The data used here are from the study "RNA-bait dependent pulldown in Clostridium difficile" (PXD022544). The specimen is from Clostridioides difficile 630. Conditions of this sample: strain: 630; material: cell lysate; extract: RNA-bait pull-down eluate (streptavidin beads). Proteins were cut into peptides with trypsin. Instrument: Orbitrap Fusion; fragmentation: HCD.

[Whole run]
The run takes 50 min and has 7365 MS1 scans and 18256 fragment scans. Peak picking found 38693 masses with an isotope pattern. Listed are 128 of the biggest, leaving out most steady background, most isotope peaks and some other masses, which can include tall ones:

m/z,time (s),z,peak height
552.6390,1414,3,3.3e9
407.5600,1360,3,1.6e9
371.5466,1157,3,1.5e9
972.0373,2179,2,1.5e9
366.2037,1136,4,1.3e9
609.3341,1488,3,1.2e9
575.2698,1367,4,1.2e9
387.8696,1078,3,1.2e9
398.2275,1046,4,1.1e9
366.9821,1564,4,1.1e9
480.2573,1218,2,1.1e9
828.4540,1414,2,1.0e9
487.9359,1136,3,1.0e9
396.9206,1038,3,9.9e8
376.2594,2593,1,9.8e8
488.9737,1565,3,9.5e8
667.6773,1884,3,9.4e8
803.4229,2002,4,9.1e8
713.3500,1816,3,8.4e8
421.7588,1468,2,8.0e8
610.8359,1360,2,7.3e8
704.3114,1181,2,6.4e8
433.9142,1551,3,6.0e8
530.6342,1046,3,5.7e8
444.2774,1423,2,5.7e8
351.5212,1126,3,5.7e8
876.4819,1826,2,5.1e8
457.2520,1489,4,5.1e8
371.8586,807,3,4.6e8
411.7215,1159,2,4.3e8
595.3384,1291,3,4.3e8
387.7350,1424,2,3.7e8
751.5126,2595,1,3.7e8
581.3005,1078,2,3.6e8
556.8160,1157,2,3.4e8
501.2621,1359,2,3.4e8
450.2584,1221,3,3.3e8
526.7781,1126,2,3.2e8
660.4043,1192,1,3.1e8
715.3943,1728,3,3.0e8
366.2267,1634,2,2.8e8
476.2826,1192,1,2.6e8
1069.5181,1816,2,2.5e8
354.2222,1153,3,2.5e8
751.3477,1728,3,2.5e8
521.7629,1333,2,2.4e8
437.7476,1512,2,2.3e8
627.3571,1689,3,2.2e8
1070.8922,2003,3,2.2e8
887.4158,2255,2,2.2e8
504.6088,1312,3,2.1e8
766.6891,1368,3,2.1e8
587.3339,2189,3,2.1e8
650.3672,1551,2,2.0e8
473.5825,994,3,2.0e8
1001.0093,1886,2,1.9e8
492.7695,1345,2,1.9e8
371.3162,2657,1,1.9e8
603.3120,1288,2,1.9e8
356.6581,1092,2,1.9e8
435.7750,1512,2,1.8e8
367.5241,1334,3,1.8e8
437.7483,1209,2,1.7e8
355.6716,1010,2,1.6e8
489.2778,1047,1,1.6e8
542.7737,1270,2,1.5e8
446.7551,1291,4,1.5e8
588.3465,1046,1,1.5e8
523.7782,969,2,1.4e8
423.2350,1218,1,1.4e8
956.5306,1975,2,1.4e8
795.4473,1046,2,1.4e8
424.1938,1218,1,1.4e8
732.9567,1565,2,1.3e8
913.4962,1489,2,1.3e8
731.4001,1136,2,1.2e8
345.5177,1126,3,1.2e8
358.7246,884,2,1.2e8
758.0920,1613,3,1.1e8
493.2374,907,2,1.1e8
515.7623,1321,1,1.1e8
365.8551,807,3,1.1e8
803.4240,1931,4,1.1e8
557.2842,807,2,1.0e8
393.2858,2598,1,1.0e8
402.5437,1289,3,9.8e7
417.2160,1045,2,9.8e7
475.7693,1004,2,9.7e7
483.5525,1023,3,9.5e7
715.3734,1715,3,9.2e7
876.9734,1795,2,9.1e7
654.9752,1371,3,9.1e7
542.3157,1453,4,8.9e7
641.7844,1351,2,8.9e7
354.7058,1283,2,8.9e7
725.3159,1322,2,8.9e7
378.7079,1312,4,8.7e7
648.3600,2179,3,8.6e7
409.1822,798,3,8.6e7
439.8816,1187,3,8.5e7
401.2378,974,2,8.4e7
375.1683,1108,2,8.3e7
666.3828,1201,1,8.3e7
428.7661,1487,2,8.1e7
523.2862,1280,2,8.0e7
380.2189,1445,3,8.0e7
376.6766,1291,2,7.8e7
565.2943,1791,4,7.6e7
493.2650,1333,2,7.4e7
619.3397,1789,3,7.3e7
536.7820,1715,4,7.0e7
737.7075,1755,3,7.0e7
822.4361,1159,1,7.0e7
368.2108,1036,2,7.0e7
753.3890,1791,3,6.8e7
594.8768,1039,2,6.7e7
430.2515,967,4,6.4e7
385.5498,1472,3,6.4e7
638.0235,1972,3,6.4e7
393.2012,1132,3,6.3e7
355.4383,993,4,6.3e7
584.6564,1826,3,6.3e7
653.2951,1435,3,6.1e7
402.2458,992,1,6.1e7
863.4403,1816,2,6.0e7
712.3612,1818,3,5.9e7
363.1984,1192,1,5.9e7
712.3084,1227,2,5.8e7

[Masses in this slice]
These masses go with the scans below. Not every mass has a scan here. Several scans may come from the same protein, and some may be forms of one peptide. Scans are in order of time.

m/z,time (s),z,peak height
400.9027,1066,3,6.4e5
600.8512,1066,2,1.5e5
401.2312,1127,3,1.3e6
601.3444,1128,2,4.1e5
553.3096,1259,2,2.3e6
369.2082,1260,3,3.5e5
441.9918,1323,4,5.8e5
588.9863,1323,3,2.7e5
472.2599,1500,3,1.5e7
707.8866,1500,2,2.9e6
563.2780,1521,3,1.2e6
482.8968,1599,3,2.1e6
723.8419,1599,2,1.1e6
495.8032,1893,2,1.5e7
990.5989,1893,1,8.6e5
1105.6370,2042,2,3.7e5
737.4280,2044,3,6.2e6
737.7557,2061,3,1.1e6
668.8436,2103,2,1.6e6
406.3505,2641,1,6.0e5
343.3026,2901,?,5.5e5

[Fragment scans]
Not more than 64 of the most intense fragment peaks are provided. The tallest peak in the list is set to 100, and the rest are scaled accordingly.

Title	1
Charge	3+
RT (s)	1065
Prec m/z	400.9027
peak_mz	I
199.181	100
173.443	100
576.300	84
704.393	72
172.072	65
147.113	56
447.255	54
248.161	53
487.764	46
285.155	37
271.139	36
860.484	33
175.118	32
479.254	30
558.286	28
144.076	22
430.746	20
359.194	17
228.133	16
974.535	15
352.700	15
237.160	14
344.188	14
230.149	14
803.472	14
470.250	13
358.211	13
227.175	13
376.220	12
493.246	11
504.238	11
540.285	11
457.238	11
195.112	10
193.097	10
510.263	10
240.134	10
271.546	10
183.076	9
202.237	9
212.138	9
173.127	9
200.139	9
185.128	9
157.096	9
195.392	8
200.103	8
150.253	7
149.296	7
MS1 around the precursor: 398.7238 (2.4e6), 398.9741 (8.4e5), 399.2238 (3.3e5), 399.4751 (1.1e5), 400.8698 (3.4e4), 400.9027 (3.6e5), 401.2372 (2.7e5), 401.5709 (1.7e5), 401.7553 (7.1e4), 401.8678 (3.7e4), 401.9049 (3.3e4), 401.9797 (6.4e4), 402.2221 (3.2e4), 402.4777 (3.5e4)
Peptide: IINGVKEAQTK
Confidence: high, 99%
From: Lon protease (lon, Q180E4)
Ions assigned: 144.076 (NG-CO internal), 147.113 (y1), 157.096 (GV internal), 172.072 (NG internal), 199.181 (a2), 200.103 (AQ internal), 200.139 (IN-CO internal), 227.175 (b2), 228.133 (IN internal), 230.149 (y2-H2O), 248.161 (y2), 271.139 (NGV internal), 285.155 (ING internal), 344.188 (y6-NH3 2+), 352.700 (y6 2+), 358.211 (y3-H2O), 359.194 (y3-NH3), 376.220 (y3), 430.746 (y8 2+), 447.255 (y4), 457.238 (KEAQ internal), 479.254 (y9-NH3 2+), 487.764 (y9 2+), 558.286 (y5-H2O), 576.300 (y5), 704.393 (y6), 803.472 (y7), 860.484 (y8), 974.535 (y9)

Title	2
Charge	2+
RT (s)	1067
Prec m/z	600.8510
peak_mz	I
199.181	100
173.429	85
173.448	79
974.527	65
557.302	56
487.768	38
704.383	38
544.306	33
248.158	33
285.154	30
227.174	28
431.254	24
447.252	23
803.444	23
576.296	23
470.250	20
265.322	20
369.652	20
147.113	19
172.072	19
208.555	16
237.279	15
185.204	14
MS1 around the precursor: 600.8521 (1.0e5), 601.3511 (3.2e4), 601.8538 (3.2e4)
The same neutral mass as scan 1, in a different charge state and at about the same time. Recurring here: that scan's b2, y1, y2, y4, y5, y6, y9 and y9 2+.
Peptide: IINGVKEAQTK
Confidence: high, 99%
From: Lon protease (lon, Q180E4)
Ions assigned: 147.113 (y1), 172.072 (NG internal), 199.181 (a2), 227.174 (b2), 248.158 (y2), 285.154 (ING internal), 447.252 (y4), 487.768 (y9 2+), 544.306 (y10 2+), 576.296 (y5), 704.383 (y6), 803.444 (y7), 974.527 (y9)

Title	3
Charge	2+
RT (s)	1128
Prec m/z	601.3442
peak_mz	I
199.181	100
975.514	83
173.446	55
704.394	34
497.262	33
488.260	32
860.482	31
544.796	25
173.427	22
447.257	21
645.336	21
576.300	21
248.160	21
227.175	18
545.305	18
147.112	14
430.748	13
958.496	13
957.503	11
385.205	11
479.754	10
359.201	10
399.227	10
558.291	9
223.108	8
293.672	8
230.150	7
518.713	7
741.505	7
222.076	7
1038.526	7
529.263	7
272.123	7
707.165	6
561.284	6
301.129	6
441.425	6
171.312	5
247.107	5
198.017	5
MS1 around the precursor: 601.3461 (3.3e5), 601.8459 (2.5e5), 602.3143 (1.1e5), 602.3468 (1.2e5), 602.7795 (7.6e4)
Compared with scan 2, this peptide measures about 0.99 Da heavier. The peaks in common include that scan's b2, y1, y2, y4, y5 and y6. Shifted by that mass, divided by the ion's charge: that scan's y9 to 975.514, y9 2+ to 488.260, y10 2+ to 544.796.
Peptide: IIN[Deamidated]GVKEAQTK
Confidence: high, 99%
From: Lon protease (lon, Q180E4)
Ions assigned: 147.112 (y1), 199.181 (a2), 227.175 (b2), 230.150 (y2-H2O), 248.160 (y2), 272.123 (N[Deamidated]GV internal), 399.227 (b4), 430.748 (y8 2+), 447.257 (y4), 488.260 (y9 2+), 544.796 (y10 2+), 558.291 (y5-H2O), 576.300 (y5), 704.394 (y6), 860.482 (y8), 957.503 (y9-H2O), 958.496 (y9-NH3), 975.514 (y9)

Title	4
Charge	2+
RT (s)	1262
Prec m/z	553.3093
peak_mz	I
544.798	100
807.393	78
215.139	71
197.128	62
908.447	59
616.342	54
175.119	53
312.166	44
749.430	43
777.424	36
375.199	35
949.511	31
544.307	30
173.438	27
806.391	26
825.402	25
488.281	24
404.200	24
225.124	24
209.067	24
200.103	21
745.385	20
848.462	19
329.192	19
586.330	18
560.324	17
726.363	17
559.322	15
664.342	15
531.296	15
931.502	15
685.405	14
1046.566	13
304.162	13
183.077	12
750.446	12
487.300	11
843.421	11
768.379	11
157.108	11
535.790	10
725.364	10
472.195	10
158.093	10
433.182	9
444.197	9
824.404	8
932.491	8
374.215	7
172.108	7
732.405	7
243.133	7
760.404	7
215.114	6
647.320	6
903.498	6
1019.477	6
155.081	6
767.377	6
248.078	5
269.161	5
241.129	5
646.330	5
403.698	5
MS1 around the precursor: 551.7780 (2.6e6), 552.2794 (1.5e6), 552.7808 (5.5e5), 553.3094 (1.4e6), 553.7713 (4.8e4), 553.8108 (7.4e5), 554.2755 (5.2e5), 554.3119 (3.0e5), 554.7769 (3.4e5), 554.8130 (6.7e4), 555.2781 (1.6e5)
Peptide: RTYVGSIPGR
Confidence: high, 99%
From: Lon protease (lon, Q180E4)
Ions assigned: 157.108 (y1-H2O), 158.093 (y1-NH3), 175.119 (y1), 215.114 (y2-NH3), 241.129 (b2-NH3), 312.166 (y3-NH3), 329.192 (y3), 544.307 (precursor-H2O 2+), 544.798 (precursor-NH3 2+), 586.330 (y6), 646.330 (b6-H2O), 647.320 (b6-NH3), 664.342 (b6), 685.405 (y7), 749.430 (a7), 760.404 (b7-NH3), 777.424 (b7), 848.462 (y8), 931.502 (b9), 932.491 (y9-NH3), 949.511 (y9)

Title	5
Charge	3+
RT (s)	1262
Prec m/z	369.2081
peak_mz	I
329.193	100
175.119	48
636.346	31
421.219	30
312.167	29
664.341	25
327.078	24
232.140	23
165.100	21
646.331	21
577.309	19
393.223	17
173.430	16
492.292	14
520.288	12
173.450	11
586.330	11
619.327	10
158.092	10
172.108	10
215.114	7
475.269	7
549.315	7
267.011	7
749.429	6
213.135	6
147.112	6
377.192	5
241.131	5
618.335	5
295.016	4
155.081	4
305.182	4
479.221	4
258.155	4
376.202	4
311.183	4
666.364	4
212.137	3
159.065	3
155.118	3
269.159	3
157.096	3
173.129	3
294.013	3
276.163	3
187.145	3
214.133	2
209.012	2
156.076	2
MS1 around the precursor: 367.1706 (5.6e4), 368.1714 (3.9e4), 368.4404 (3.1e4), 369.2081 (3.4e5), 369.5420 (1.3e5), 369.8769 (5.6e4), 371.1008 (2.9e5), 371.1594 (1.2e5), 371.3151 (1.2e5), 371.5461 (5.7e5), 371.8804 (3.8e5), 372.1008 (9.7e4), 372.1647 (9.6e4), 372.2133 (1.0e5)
Same neutral mass as scan 4, in a different charge state and at about the same time. Recurring here: scan 4's b6, y1, y3 and y6.
Peptide: RTYVGSIPGR
Confidence: high, 99%
From: Lon protease (lon, Q180E4)
Ions assigned: 155.081 (PG internal), 157.096 (VG internal), 158.092 (y1-NH3), 165.100 (y3 2+), 175.119 (y1), 215.114 (y2-NH3), 232.140 (y2), 241.131 (b2-NH3), 258.155 (b2), 311.183 (y3-H2O), 312.167 (y3-NH3), 329.193 (y3), 393.223 (a3), 421.219 (b3), 492.292 (a4), 520.288 (b4), 549.315 (a5), 577.309 (b5), 586.330 (y6), 636.346 (a6), 646.331 (b6-H2O), 664.341 (b6)

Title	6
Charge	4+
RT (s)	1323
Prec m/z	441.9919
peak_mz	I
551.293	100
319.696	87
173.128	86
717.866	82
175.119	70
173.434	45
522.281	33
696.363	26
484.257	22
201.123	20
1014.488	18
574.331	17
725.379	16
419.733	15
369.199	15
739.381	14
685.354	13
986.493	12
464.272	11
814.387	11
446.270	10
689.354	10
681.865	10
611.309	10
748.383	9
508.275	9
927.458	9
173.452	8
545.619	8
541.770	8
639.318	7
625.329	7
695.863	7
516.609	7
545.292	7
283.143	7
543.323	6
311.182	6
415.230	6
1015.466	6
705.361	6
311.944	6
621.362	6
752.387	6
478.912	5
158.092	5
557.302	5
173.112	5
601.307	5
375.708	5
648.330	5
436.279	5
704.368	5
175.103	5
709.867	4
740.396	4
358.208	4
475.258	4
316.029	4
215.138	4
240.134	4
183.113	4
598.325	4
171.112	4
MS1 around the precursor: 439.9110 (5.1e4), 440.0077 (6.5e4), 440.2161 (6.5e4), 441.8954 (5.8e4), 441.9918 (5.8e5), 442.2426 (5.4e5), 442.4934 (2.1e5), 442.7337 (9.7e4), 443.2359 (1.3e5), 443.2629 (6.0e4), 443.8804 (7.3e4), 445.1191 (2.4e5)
Peptide: ISLGGVRDEAEIRGHR
Confidence: high, 99%
From: Lon protease (lon, Q180E4)
Ions assigned: 158.092 (y1-NH3), 171.112 (LG internal), 173.128 (a2), 175.119 (y1), 183.113 (b2-H2O), 201.123 (b2), 311.182 (y5-NH3 2+), 319.696 (y5 2+), 369.199 (y3), 375.708 (y6-NH3 2+), 419.733 (y7 2+), 464.272 (IRGH internal), 484.257 (y8 2+), 508.275 (y4-NH3), 522.281 (y14 3+), 541.770 (y9 2+), 551.293 (y15 3+), 611.309 (y10-NH3 2+), 621.362 (y5-NH3), 689.354 (y12-NH3 2+), 717.866 (y13-NH3 2+)

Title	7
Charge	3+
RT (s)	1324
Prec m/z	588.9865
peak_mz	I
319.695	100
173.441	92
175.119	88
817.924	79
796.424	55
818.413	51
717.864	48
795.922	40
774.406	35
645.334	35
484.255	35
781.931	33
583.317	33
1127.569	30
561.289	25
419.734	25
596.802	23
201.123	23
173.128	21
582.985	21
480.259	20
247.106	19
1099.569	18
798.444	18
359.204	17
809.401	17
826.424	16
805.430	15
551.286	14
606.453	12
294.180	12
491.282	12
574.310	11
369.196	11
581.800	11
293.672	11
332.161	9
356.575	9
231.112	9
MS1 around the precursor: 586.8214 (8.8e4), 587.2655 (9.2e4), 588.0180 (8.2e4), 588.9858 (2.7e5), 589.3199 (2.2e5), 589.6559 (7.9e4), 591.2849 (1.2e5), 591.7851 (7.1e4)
Same neutral mass as scan 6, in a different charge state and at about the same time. Recurring here: that scan's b2, y1, y3, y5 2+, y7 2+ and y8 2+.
Peptide: ISLGGVRDEAEIRGHR
Confidence: fairly high, 90%
From: Lon protease (lon, Q180E4)
Ions assigned: 173.128 (a2), 175.119 (y1), 201.123 (b2), 319.695 (y5 2+), 369.196 (y3), 419.734 (y7 2+), 484.255 (y8 2+), 582.985 (precursor-H2O 3+), 583.317 (precursor-NH3 3+), 717.864 (y13-NH3 2+), 774.406 (y14-NH3 2+), 795.922 (b15 2+), 796.424 (b15 2+ 13C), 798.444 (b8), 817.924 (y15-NH3 2+), 826.424 (y15 2+), 1099.569 (a11), 1127.569 (b11)

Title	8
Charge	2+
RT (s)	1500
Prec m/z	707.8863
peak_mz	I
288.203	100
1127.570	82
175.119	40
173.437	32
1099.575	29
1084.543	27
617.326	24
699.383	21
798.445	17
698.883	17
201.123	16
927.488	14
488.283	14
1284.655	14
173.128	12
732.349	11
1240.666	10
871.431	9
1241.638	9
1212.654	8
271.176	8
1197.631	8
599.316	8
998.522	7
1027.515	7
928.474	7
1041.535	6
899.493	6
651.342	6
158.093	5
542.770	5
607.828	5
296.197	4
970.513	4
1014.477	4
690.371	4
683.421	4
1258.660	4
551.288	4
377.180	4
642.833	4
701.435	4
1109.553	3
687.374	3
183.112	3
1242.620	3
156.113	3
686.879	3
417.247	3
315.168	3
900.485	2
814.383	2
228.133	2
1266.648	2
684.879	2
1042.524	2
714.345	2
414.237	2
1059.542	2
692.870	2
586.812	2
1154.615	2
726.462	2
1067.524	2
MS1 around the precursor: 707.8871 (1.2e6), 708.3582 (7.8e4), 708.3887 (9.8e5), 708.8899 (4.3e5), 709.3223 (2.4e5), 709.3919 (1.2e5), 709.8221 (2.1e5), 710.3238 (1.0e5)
Relative to scan 7, the neutral mass is about 350.18 Da lighter. Shared peaks include that scan's b2, b8, b11 and y1. Shifted by that mass, divided by the ion's charge: scan 7's y15 2+ to 651.342 (y12 2+ here).
Peptide: ISLGGVRDEAEIR
Confidence: high, 99%
From: Lon protease (lon, Q180E4)
Ions assigned: 158.093 (y1-NH3), 173.128 (a2), 175.119 (y1), 183.112 (b2-H2O), 201.123 (b2), 228.133 (LGG internal), 271.176 (y2-NH3), 288.203 (y2), 296.197 (b3-H2O), 315.168 (SLGG internal), 417.247 (y3), 488.283 (y4), 542.770 (y10-NH3 2+), 551.288 (y10 2+), 599.316 (y5-H2O), 607.828 (y11 2+), 617.326 (y5), 642.833 (y12-NH3 2+), 651.342 (y12 2+), 683.421 (b7), 698.883 (precursor-H2O 2+), 699.383 (precursor-H2O 2+ 13C), 714.345 (y6-H2O), 732.349 (y6), 798.445 (b8), 871.431 (y7-NH3), 899.493 (a9), 927.488 (b9), 998.522 (b10), 1027.515 (y9-NH3), 1084.543 (y10-NH3), 1099.575 (a11), 1109.553 (b11-H2O), 1127.570 (b11), 1197.631 (y11-NH3), 1212.654 (a12), 1240.666 (b12), 1284.655 (y12-NH3)

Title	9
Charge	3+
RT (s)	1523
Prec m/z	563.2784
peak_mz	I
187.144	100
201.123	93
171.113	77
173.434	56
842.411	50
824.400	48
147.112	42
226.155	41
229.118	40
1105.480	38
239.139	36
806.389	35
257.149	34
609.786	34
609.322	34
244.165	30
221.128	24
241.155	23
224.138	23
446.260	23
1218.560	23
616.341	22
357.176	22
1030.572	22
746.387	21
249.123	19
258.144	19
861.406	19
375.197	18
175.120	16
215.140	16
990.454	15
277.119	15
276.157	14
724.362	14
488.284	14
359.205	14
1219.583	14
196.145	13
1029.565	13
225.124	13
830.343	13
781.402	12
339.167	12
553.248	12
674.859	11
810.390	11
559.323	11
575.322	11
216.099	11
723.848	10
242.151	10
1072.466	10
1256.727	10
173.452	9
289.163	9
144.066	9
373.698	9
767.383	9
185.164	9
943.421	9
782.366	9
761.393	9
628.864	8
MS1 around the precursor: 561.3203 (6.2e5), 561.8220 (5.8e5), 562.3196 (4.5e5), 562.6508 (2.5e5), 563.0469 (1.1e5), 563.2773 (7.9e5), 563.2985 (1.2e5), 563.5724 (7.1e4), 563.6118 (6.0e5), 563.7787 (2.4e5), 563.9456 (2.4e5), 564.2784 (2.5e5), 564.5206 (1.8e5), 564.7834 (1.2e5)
Peptide: [Acetyl]-AKDILDEDHYGLEK
Confidence: medium, 70%
Close rivals: AK[Acetyl]DILDEDHYGLEK [very low, 20%]
From: Lon protease (lon, Q180E4)
Ions assigned (first sequence): 147.112 (y1), 224.138 (b2-H2O), 225.124 (b2-NH3), 242.151 (b2), 258.144 (y2-H2O), 276.157 (y2), 339.167 (b3-H2O), 357.176 (b3), 373.698 (y6 2+), 446.260 (y4), 553.248 (y9 2+), 609.322 (y5), 609.786 (y10 2+), 723.848 (y12 2+), 746.387 (y6), 810.390 (b7-NH3), 861.406 (y7), 990.454 (y8), 1105.480 (y9), 1218.560 (y10)

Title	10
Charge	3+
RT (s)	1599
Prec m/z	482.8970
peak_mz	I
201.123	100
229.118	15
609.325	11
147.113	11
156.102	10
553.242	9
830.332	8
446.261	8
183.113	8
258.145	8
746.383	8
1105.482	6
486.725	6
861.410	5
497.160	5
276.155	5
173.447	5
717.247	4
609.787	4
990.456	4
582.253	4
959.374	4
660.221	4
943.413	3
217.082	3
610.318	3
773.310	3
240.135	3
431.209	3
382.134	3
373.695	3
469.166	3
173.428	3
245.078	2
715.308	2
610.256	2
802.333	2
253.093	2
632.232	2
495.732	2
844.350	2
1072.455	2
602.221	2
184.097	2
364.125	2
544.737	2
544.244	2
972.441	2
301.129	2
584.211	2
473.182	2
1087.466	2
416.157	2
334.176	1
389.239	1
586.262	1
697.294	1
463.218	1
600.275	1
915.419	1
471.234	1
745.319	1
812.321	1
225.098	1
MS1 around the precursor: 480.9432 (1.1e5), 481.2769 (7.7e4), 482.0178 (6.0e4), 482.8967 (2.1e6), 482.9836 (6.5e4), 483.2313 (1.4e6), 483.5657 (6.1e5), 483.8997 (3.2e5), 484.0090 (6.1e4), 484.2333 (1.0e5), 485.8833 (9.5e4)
Peptide: DILDEDHYGLEK
Confidence: high, 99%
From: Lon protease (lon, Q180E4)
Ions assigned: 147.113 (y1), 201.123 (a2), 217.082 (DE-CO internal), 225.098 (DH-CO internal), 229.118 (b2), 245.078 (DE internal), 253.093 (DH internal), 258.145 (y2-H2O), 276.155 (y2), 301.129 (HY internal), 334.176 (YGL internal), 364.125 (EDH-H2O internal), 373.695 (y6 2+), 382.134 (EDH internal), 389.239 (y3), 416.157 (DHY internal), 431.209 (y7 2+), 446.261 (y4), 463.218 (YGLE internal), 471.234 (HYGL internal), 486.725 (y8-H2O 2+), 495.732 (y8 2+), 497.160 (DEDH internal), 544.244 (y9-H2O 2+), 553.242 (y9 2+), 609.325 (y5), 609.787 (y10 2+), 746.383 (y6), 861.410 (y7), 972.441 (y8-H2O), 990.456 (y8), 1087.466 (y9-H2O), 1105.482 (y9)

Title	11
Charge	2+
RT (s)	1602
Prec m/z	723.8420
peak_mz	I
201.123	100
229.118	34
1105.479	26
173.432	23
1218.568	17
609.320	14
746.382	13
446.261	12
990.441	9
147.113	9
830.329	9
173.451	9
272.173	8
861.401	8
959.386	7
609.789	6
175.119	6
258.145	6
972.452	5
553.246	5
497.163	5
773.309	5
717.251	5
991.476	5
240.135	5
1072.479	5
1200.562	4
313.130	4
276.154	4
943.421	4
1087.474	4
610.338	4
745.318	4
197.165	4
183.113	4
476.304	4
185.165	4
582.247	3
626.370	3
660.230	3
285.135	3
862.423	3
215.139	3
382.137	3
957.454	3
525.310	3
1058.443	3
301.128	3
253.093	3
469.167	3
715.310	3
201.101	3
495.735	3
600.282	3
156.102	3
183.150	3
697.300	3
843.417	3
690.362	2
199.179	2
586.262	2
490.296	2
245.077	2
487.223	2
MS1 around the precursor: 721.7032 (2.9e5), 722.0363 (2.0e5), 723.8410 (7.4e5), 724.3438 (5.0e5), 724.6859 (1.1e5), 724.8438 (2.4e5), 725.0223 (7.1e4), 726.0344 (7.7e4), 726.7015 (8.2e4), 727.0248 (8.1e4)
The same neutral mass as scan 10, in a different charge state and at about the same time. The peaks in common include scan 10's y5, y6, y7, y8, y8 2+, y9, y9 2+ and y10 2+.
Peptide: DILDEDHYGLEK
Confidence: high, 99%
From: Lon protease (lon, Q180E4)
Ions assigned: 147.113 (y1), 201.123 (a2), 229.118 (b2), 245.077 (DE internal), 253.093 (DH internal), 258.145 (y2-H2O), 276.154 (y2), 301.128 (HY internal), 382.137 (EDH internal), 446.261 (y4), 487.223 (y8-NH3 2+), 495.735 (y8 2+), 497.163 (DEDH internal), 553.246 (y9 2+), 586.262 (b5), 609.320 (y5), 609.789 (y10 2+), 746.382 (y6), 861.401 (y7), 972.452 (y8-H2O), 990.441 (y8), 1058.443 (b9), 1087.474 (y9-H2O), 1105.479 (y9), 1200.562 (y10-H2O), 1218.568 (y10)

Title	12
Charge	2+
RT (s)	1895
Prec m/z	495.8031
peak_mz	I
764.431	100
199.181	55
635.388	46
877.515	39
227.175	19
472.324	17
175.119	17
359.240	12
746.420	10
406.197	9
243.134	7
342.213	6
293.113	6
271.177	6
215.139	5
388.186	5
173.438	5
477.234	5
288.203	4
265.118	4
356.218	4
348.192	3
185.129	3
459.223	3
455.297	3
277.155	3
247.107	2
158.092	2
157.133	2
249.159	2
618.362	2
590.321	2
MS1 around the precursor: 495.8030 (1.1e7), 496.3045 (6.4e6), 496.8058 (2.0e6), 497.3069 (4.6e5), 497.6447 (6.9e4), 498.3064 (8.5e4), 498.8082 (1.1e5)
Peptide: ILEYLAIR
Confidence: high, 99%
From: Lon protease (lon, Q180E4)
Ions assigned: 157.133 (LA-CO internal), 158.092 (y1-NH3), 175.119 (y1), 185.129 (LA internal), 199.181 (a2), 215.139 (LE-CO internal), 227.175 (b2), 243.134 (LE internal), 249.159 (YL-CO internal), 265.118 (EY-CO internal), 271.177 (y2-NH3), 277.155 (YL internal), 288.203 (y2), 293.113 (EY internal), 342.213 (y3-NH3), 348.192 (YLA internal), 356.218 (b3), 359.240 (y3), 388.186 (LEY-H2O internal), 406.197 (LEY internal), 455.297 (y4-NH3), 472.324 (y4), 477.234 (EYLA internal), 618.362 (y5-NH3), 635.388 (y5), 746.420 (y6-H2O), 764.431 (y6), 877.515 (y7)

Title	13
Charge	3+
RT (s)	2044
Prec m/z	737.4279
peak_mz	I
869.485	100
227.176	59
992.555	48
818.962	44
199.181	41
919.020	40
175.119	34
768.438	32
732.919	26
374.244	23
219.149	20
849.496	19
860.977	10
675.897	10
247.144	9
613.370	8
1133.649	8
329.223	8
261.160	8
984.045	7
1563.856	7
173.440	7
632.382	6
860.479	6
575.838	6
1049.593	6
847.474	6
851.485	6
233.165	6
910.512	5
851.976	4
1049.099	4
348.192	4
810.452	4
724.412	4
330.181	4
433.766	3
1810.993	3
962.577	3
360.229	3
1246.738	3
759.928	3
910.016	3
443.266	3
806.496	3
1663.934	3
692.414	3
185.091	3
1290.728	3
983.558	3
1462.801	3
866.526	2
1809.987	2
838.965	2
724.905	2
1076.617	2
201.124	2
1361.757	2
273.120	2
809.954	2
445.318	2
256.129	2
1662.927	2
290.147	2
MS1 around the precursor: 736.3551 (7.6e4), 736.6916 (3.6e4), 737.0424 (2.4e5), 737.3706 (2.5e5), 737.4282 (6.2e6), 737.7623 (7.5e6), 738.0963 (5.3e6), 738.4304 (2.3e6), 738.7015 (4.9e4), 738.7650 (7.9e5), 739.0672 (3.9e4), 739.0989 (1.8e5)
Peptide: ILFVTTANSLGNIPRPLLDR
Confidence: high, 99%
From: Lon protease (lon, Q180E4)
Ions assigned: 175.119 (y1), 199.181 (a2), 201.124 (VT internal), 219.149 (FV-CO internal), 227.176 (b2), 233.165 (LF-CO internal), 247.144 (FV internal), 261.160 (LF internal), 273.120 (y2-NH3), 290.147 (y2), 330.181 (FVT-H2O internal), 348.192 (FVT internal), 360.229 (LFV internal), 374.244 (b3), 433.766 (y7 2+), 575.838 (y10 2+), 613.370 (y5), 632.382 (y11 2+), 675.897 (y12 2+), 692.414 (PRPLLD internal), 724.412 (y13-NH3 2+), 732.919 (y13 2+), 759.928 (y14-NH3 2+), 768.438 (y14 2+), 809.954 (y15-H2O 2+), 810.452 (y15-NH3 2+), 818.962 (y15 2+), 849.496 (y7-NH3), 860.977 (y16-NH3 2+), 866.526 (y7), 869.485 (y16 2+), 910.016 (y17-H2O 2+), 910.512 (y17-NH3 2+), 919.020 (y17 2+), 962.577 (y8-NH3), 983.558 (y18-H2O 2+), 984.045 (y18-NH3 2+), 992.555 (y18 2+), 1049.099 (y19 2+), 1049.593 (y19 2+ 13C), 1076.617 (y9-NH3), 1133.649 (y10-NH3), 1246.738 (y11-NH3)

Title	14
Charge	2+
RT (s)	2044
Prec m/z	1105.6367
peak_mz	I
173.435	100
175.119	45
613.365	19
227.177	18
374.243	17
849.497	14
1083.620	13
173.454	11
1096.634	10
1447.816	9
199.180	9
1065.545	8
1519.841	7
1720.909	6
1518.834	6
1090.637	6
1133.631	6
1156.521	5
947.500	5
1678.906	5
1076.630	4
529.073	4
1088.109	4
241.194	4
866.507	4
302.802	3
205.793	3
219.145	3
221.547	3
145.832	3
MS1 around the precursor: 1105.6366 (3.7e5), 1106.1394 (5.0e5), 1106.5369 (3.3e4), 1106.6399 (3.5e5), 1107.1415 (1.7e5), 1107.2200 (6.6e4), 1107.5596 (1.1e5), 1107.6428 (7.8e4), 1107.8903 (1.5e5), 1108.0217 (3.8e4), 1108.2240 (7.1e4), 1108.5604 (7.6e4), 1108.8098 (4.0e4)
The same neutral mass as scan 13, at another charge and at about the same time. Recurring here: that scan's b2, b3, y1 and y5.
Peptide: ILFVTTANSLGNIPRPLLDR
Confidence: fairly high, 90%
From: Lon protease (lon, Q180E4)
Ions assigned: 175.119 (y1), 199.180 (a2), 227.177 (b2), 374.243 (b3), 613.365 (y5), 849.497 (y7-NH3), 1076.630 (y9-NH3), 1096.634 (precursor-H2O 2+), 1133.631 (y10-NH3), 1518.834 (y14-NH3), 1519.841 (y14-NH3 13C)

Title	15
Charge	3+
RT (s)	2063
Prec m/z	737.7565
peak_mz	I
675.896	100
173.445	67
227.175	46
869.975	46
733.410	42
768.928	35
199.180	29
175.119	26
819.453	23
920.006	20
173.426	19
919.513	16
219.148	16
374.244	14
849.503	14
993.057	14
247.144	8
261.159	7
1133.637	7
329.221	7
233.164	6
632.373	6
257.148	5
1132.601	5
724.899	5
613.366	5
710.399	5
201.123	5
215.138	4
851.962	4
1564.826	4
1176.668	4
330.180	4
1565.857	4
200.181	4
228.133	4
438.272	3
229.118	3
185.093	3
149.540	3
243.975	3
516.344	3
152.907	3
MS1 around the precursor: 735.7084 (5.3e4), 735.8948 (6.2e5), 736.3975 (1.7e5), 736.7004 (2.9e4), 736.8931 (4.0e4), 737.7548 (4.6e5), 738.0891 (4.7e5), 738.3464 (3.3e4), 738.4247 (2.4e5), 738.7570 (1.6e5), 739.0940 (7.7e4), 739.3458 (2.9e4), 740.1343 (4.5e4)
Compared with scan 13, this peptide measures about 0.99 Da heavier. Recurring here: scan 13's b2, b3, y1, y5 and y12 2+. Moved by the same mass, divided by the ion's charge: that scan's y13 2+ to 733.410, y14 2+ to 768.928, y15 2+ to 819.453, y16 2+ to 869.975, y17 2+ to 919.513.
Peptide: ILFVTTAN[Deamidated]SLGNIPRPLLDR
Confidence: high, 99%
From: Lon protease (lon, Q180E4)
Ions assigned: 175.119 (y1), 199.180 (a2), 200.181 (a2 13C), 201.123 (VT internal), 219.148 (FV-CO internal), 227.175 (b2), 228.133 (NI internal), 229.118 (LD internal), 233.164 (LF-CO internal), 247.144 (FV internal), 261.159 (LF internal), 374.244 (b3), 613.366 (y5), 675.896 (y12 2+), 724.899 (y13-NH3 2+), 733.410 (y13 2+), 768.928 (y14 2+), 819.453 (y15 2+), 869.975 (y16 2+), 919.513 (y17 2+), 920.006 (y17 2+ 13C), 1133.637 (y10-NH3)

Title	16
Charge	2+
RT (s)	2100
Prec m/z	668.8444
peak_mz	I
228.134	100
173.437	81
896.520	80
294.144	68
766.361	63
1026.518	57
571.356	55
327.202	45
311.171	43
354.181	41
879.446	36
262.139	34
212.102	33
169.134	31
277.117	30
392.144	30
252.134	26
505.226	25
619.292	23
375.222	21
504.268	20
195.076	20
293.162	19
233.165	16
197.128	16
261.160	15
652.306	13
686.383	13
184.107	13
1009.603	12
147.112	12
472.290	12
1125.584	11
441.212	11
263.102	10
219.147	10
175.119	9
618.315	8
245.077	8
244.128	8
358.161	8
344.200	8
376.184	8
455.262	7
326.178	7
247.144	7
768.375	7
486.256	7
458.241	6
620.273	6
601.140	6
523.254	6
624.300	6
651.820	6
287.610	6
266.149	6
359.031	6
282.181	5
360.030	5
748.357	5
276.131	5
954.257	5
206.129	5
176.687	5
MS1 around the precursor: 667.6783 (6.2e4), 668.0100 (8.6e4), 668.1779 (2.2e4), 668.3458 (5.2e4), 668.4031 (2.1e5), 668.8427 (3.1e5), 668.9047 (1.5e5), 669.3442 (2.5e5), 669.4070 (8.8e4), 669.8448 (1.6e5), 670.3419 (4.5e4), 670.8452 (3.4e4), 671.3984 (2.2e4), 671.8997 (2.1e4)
Peptide: NPVFLFDEIDK
Confidence: high, 99%
From: Lon protease (lon, Q180E4)
Ions assigned: 147.112 (y1), 184.107 (a2), 195.076 (b2-NH3), 212.102 (b2), 244.128 (y2-H2O), 262.139 (y2), 293.162 (b3-H2O), 294.144 (b3-NH3), 311.171 (b3), 344.200 (PVF internal), 358.161 (DEI internal), 375.222 (y3), 376.184 (LFD internal), 392.144 (FDE internal), 441.212 (b4-NH3), 458.241 (b4), 486.256 (y4-H2O), 504.268 (y4), 505.226 (LFDE internal), 523.254 (FLFD internal), 619.292 (y5), 748.357 (y6-H2O), 766.361 (y6), 879.446 (y7), 1026.518 (y8), 1125.584 (y9)

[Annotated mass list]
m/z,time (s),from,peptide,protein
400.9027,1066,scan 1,IINGVKEAQTK,lon
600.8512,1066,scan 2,IINGVKEAQTK,lon
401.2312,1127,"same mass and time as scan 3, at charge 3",IIN[Deamidated]GVKEAQTK,lon
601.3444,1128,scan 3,IIN[Deamidated]GVKEAQTK,lon
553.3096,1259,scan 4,RTYVGSIPGR,lon
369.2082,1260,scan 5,RTYVGSIPGR,lon
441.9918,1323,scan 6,ISLGGVRDEAEIRGHR,lon
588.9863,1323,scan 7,ISLGGVRDEAEIRGHR,lon
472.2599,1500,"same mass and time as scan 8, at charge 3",ISLGGVRDEAEIR,lon
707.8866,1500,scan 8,ISLGGVRDEAEIR,lon
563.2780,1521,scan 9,[Acetyl]-AKDILDEDHYGLEK (site uncertain),lon
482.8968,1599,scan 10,DILDEDHYGLEK,lon
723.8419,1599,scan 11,DILDEDHYGLEK,lon
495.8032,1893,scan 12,ILEYLAIR,lon
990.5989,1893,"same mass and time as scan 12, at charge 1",ILEYLAIR,lon
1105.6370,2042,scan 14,ILFVTTANSLGNIPRPLLDR,lon
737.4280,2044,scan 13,ILFVTTANSLGNIPRPLLDR,lon
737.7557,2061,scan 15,ILFVTTAN[Deamidated]SLGNIPRPLLDR,lon
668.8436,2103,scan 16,NPVFLFDEIDK,lon
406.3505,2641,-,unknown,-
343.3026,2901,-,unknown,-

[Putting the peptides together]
- Scans 1, 2, 3, 4, 5, 6, 7, 8, 9, 10, 11, 12, 13, 14, 15 and 16: 9 peptides of Lon protease (lon, Q180E4). These scans cover residues 322-335, 340-347, 386-433 and 472-491 of its 787 residues.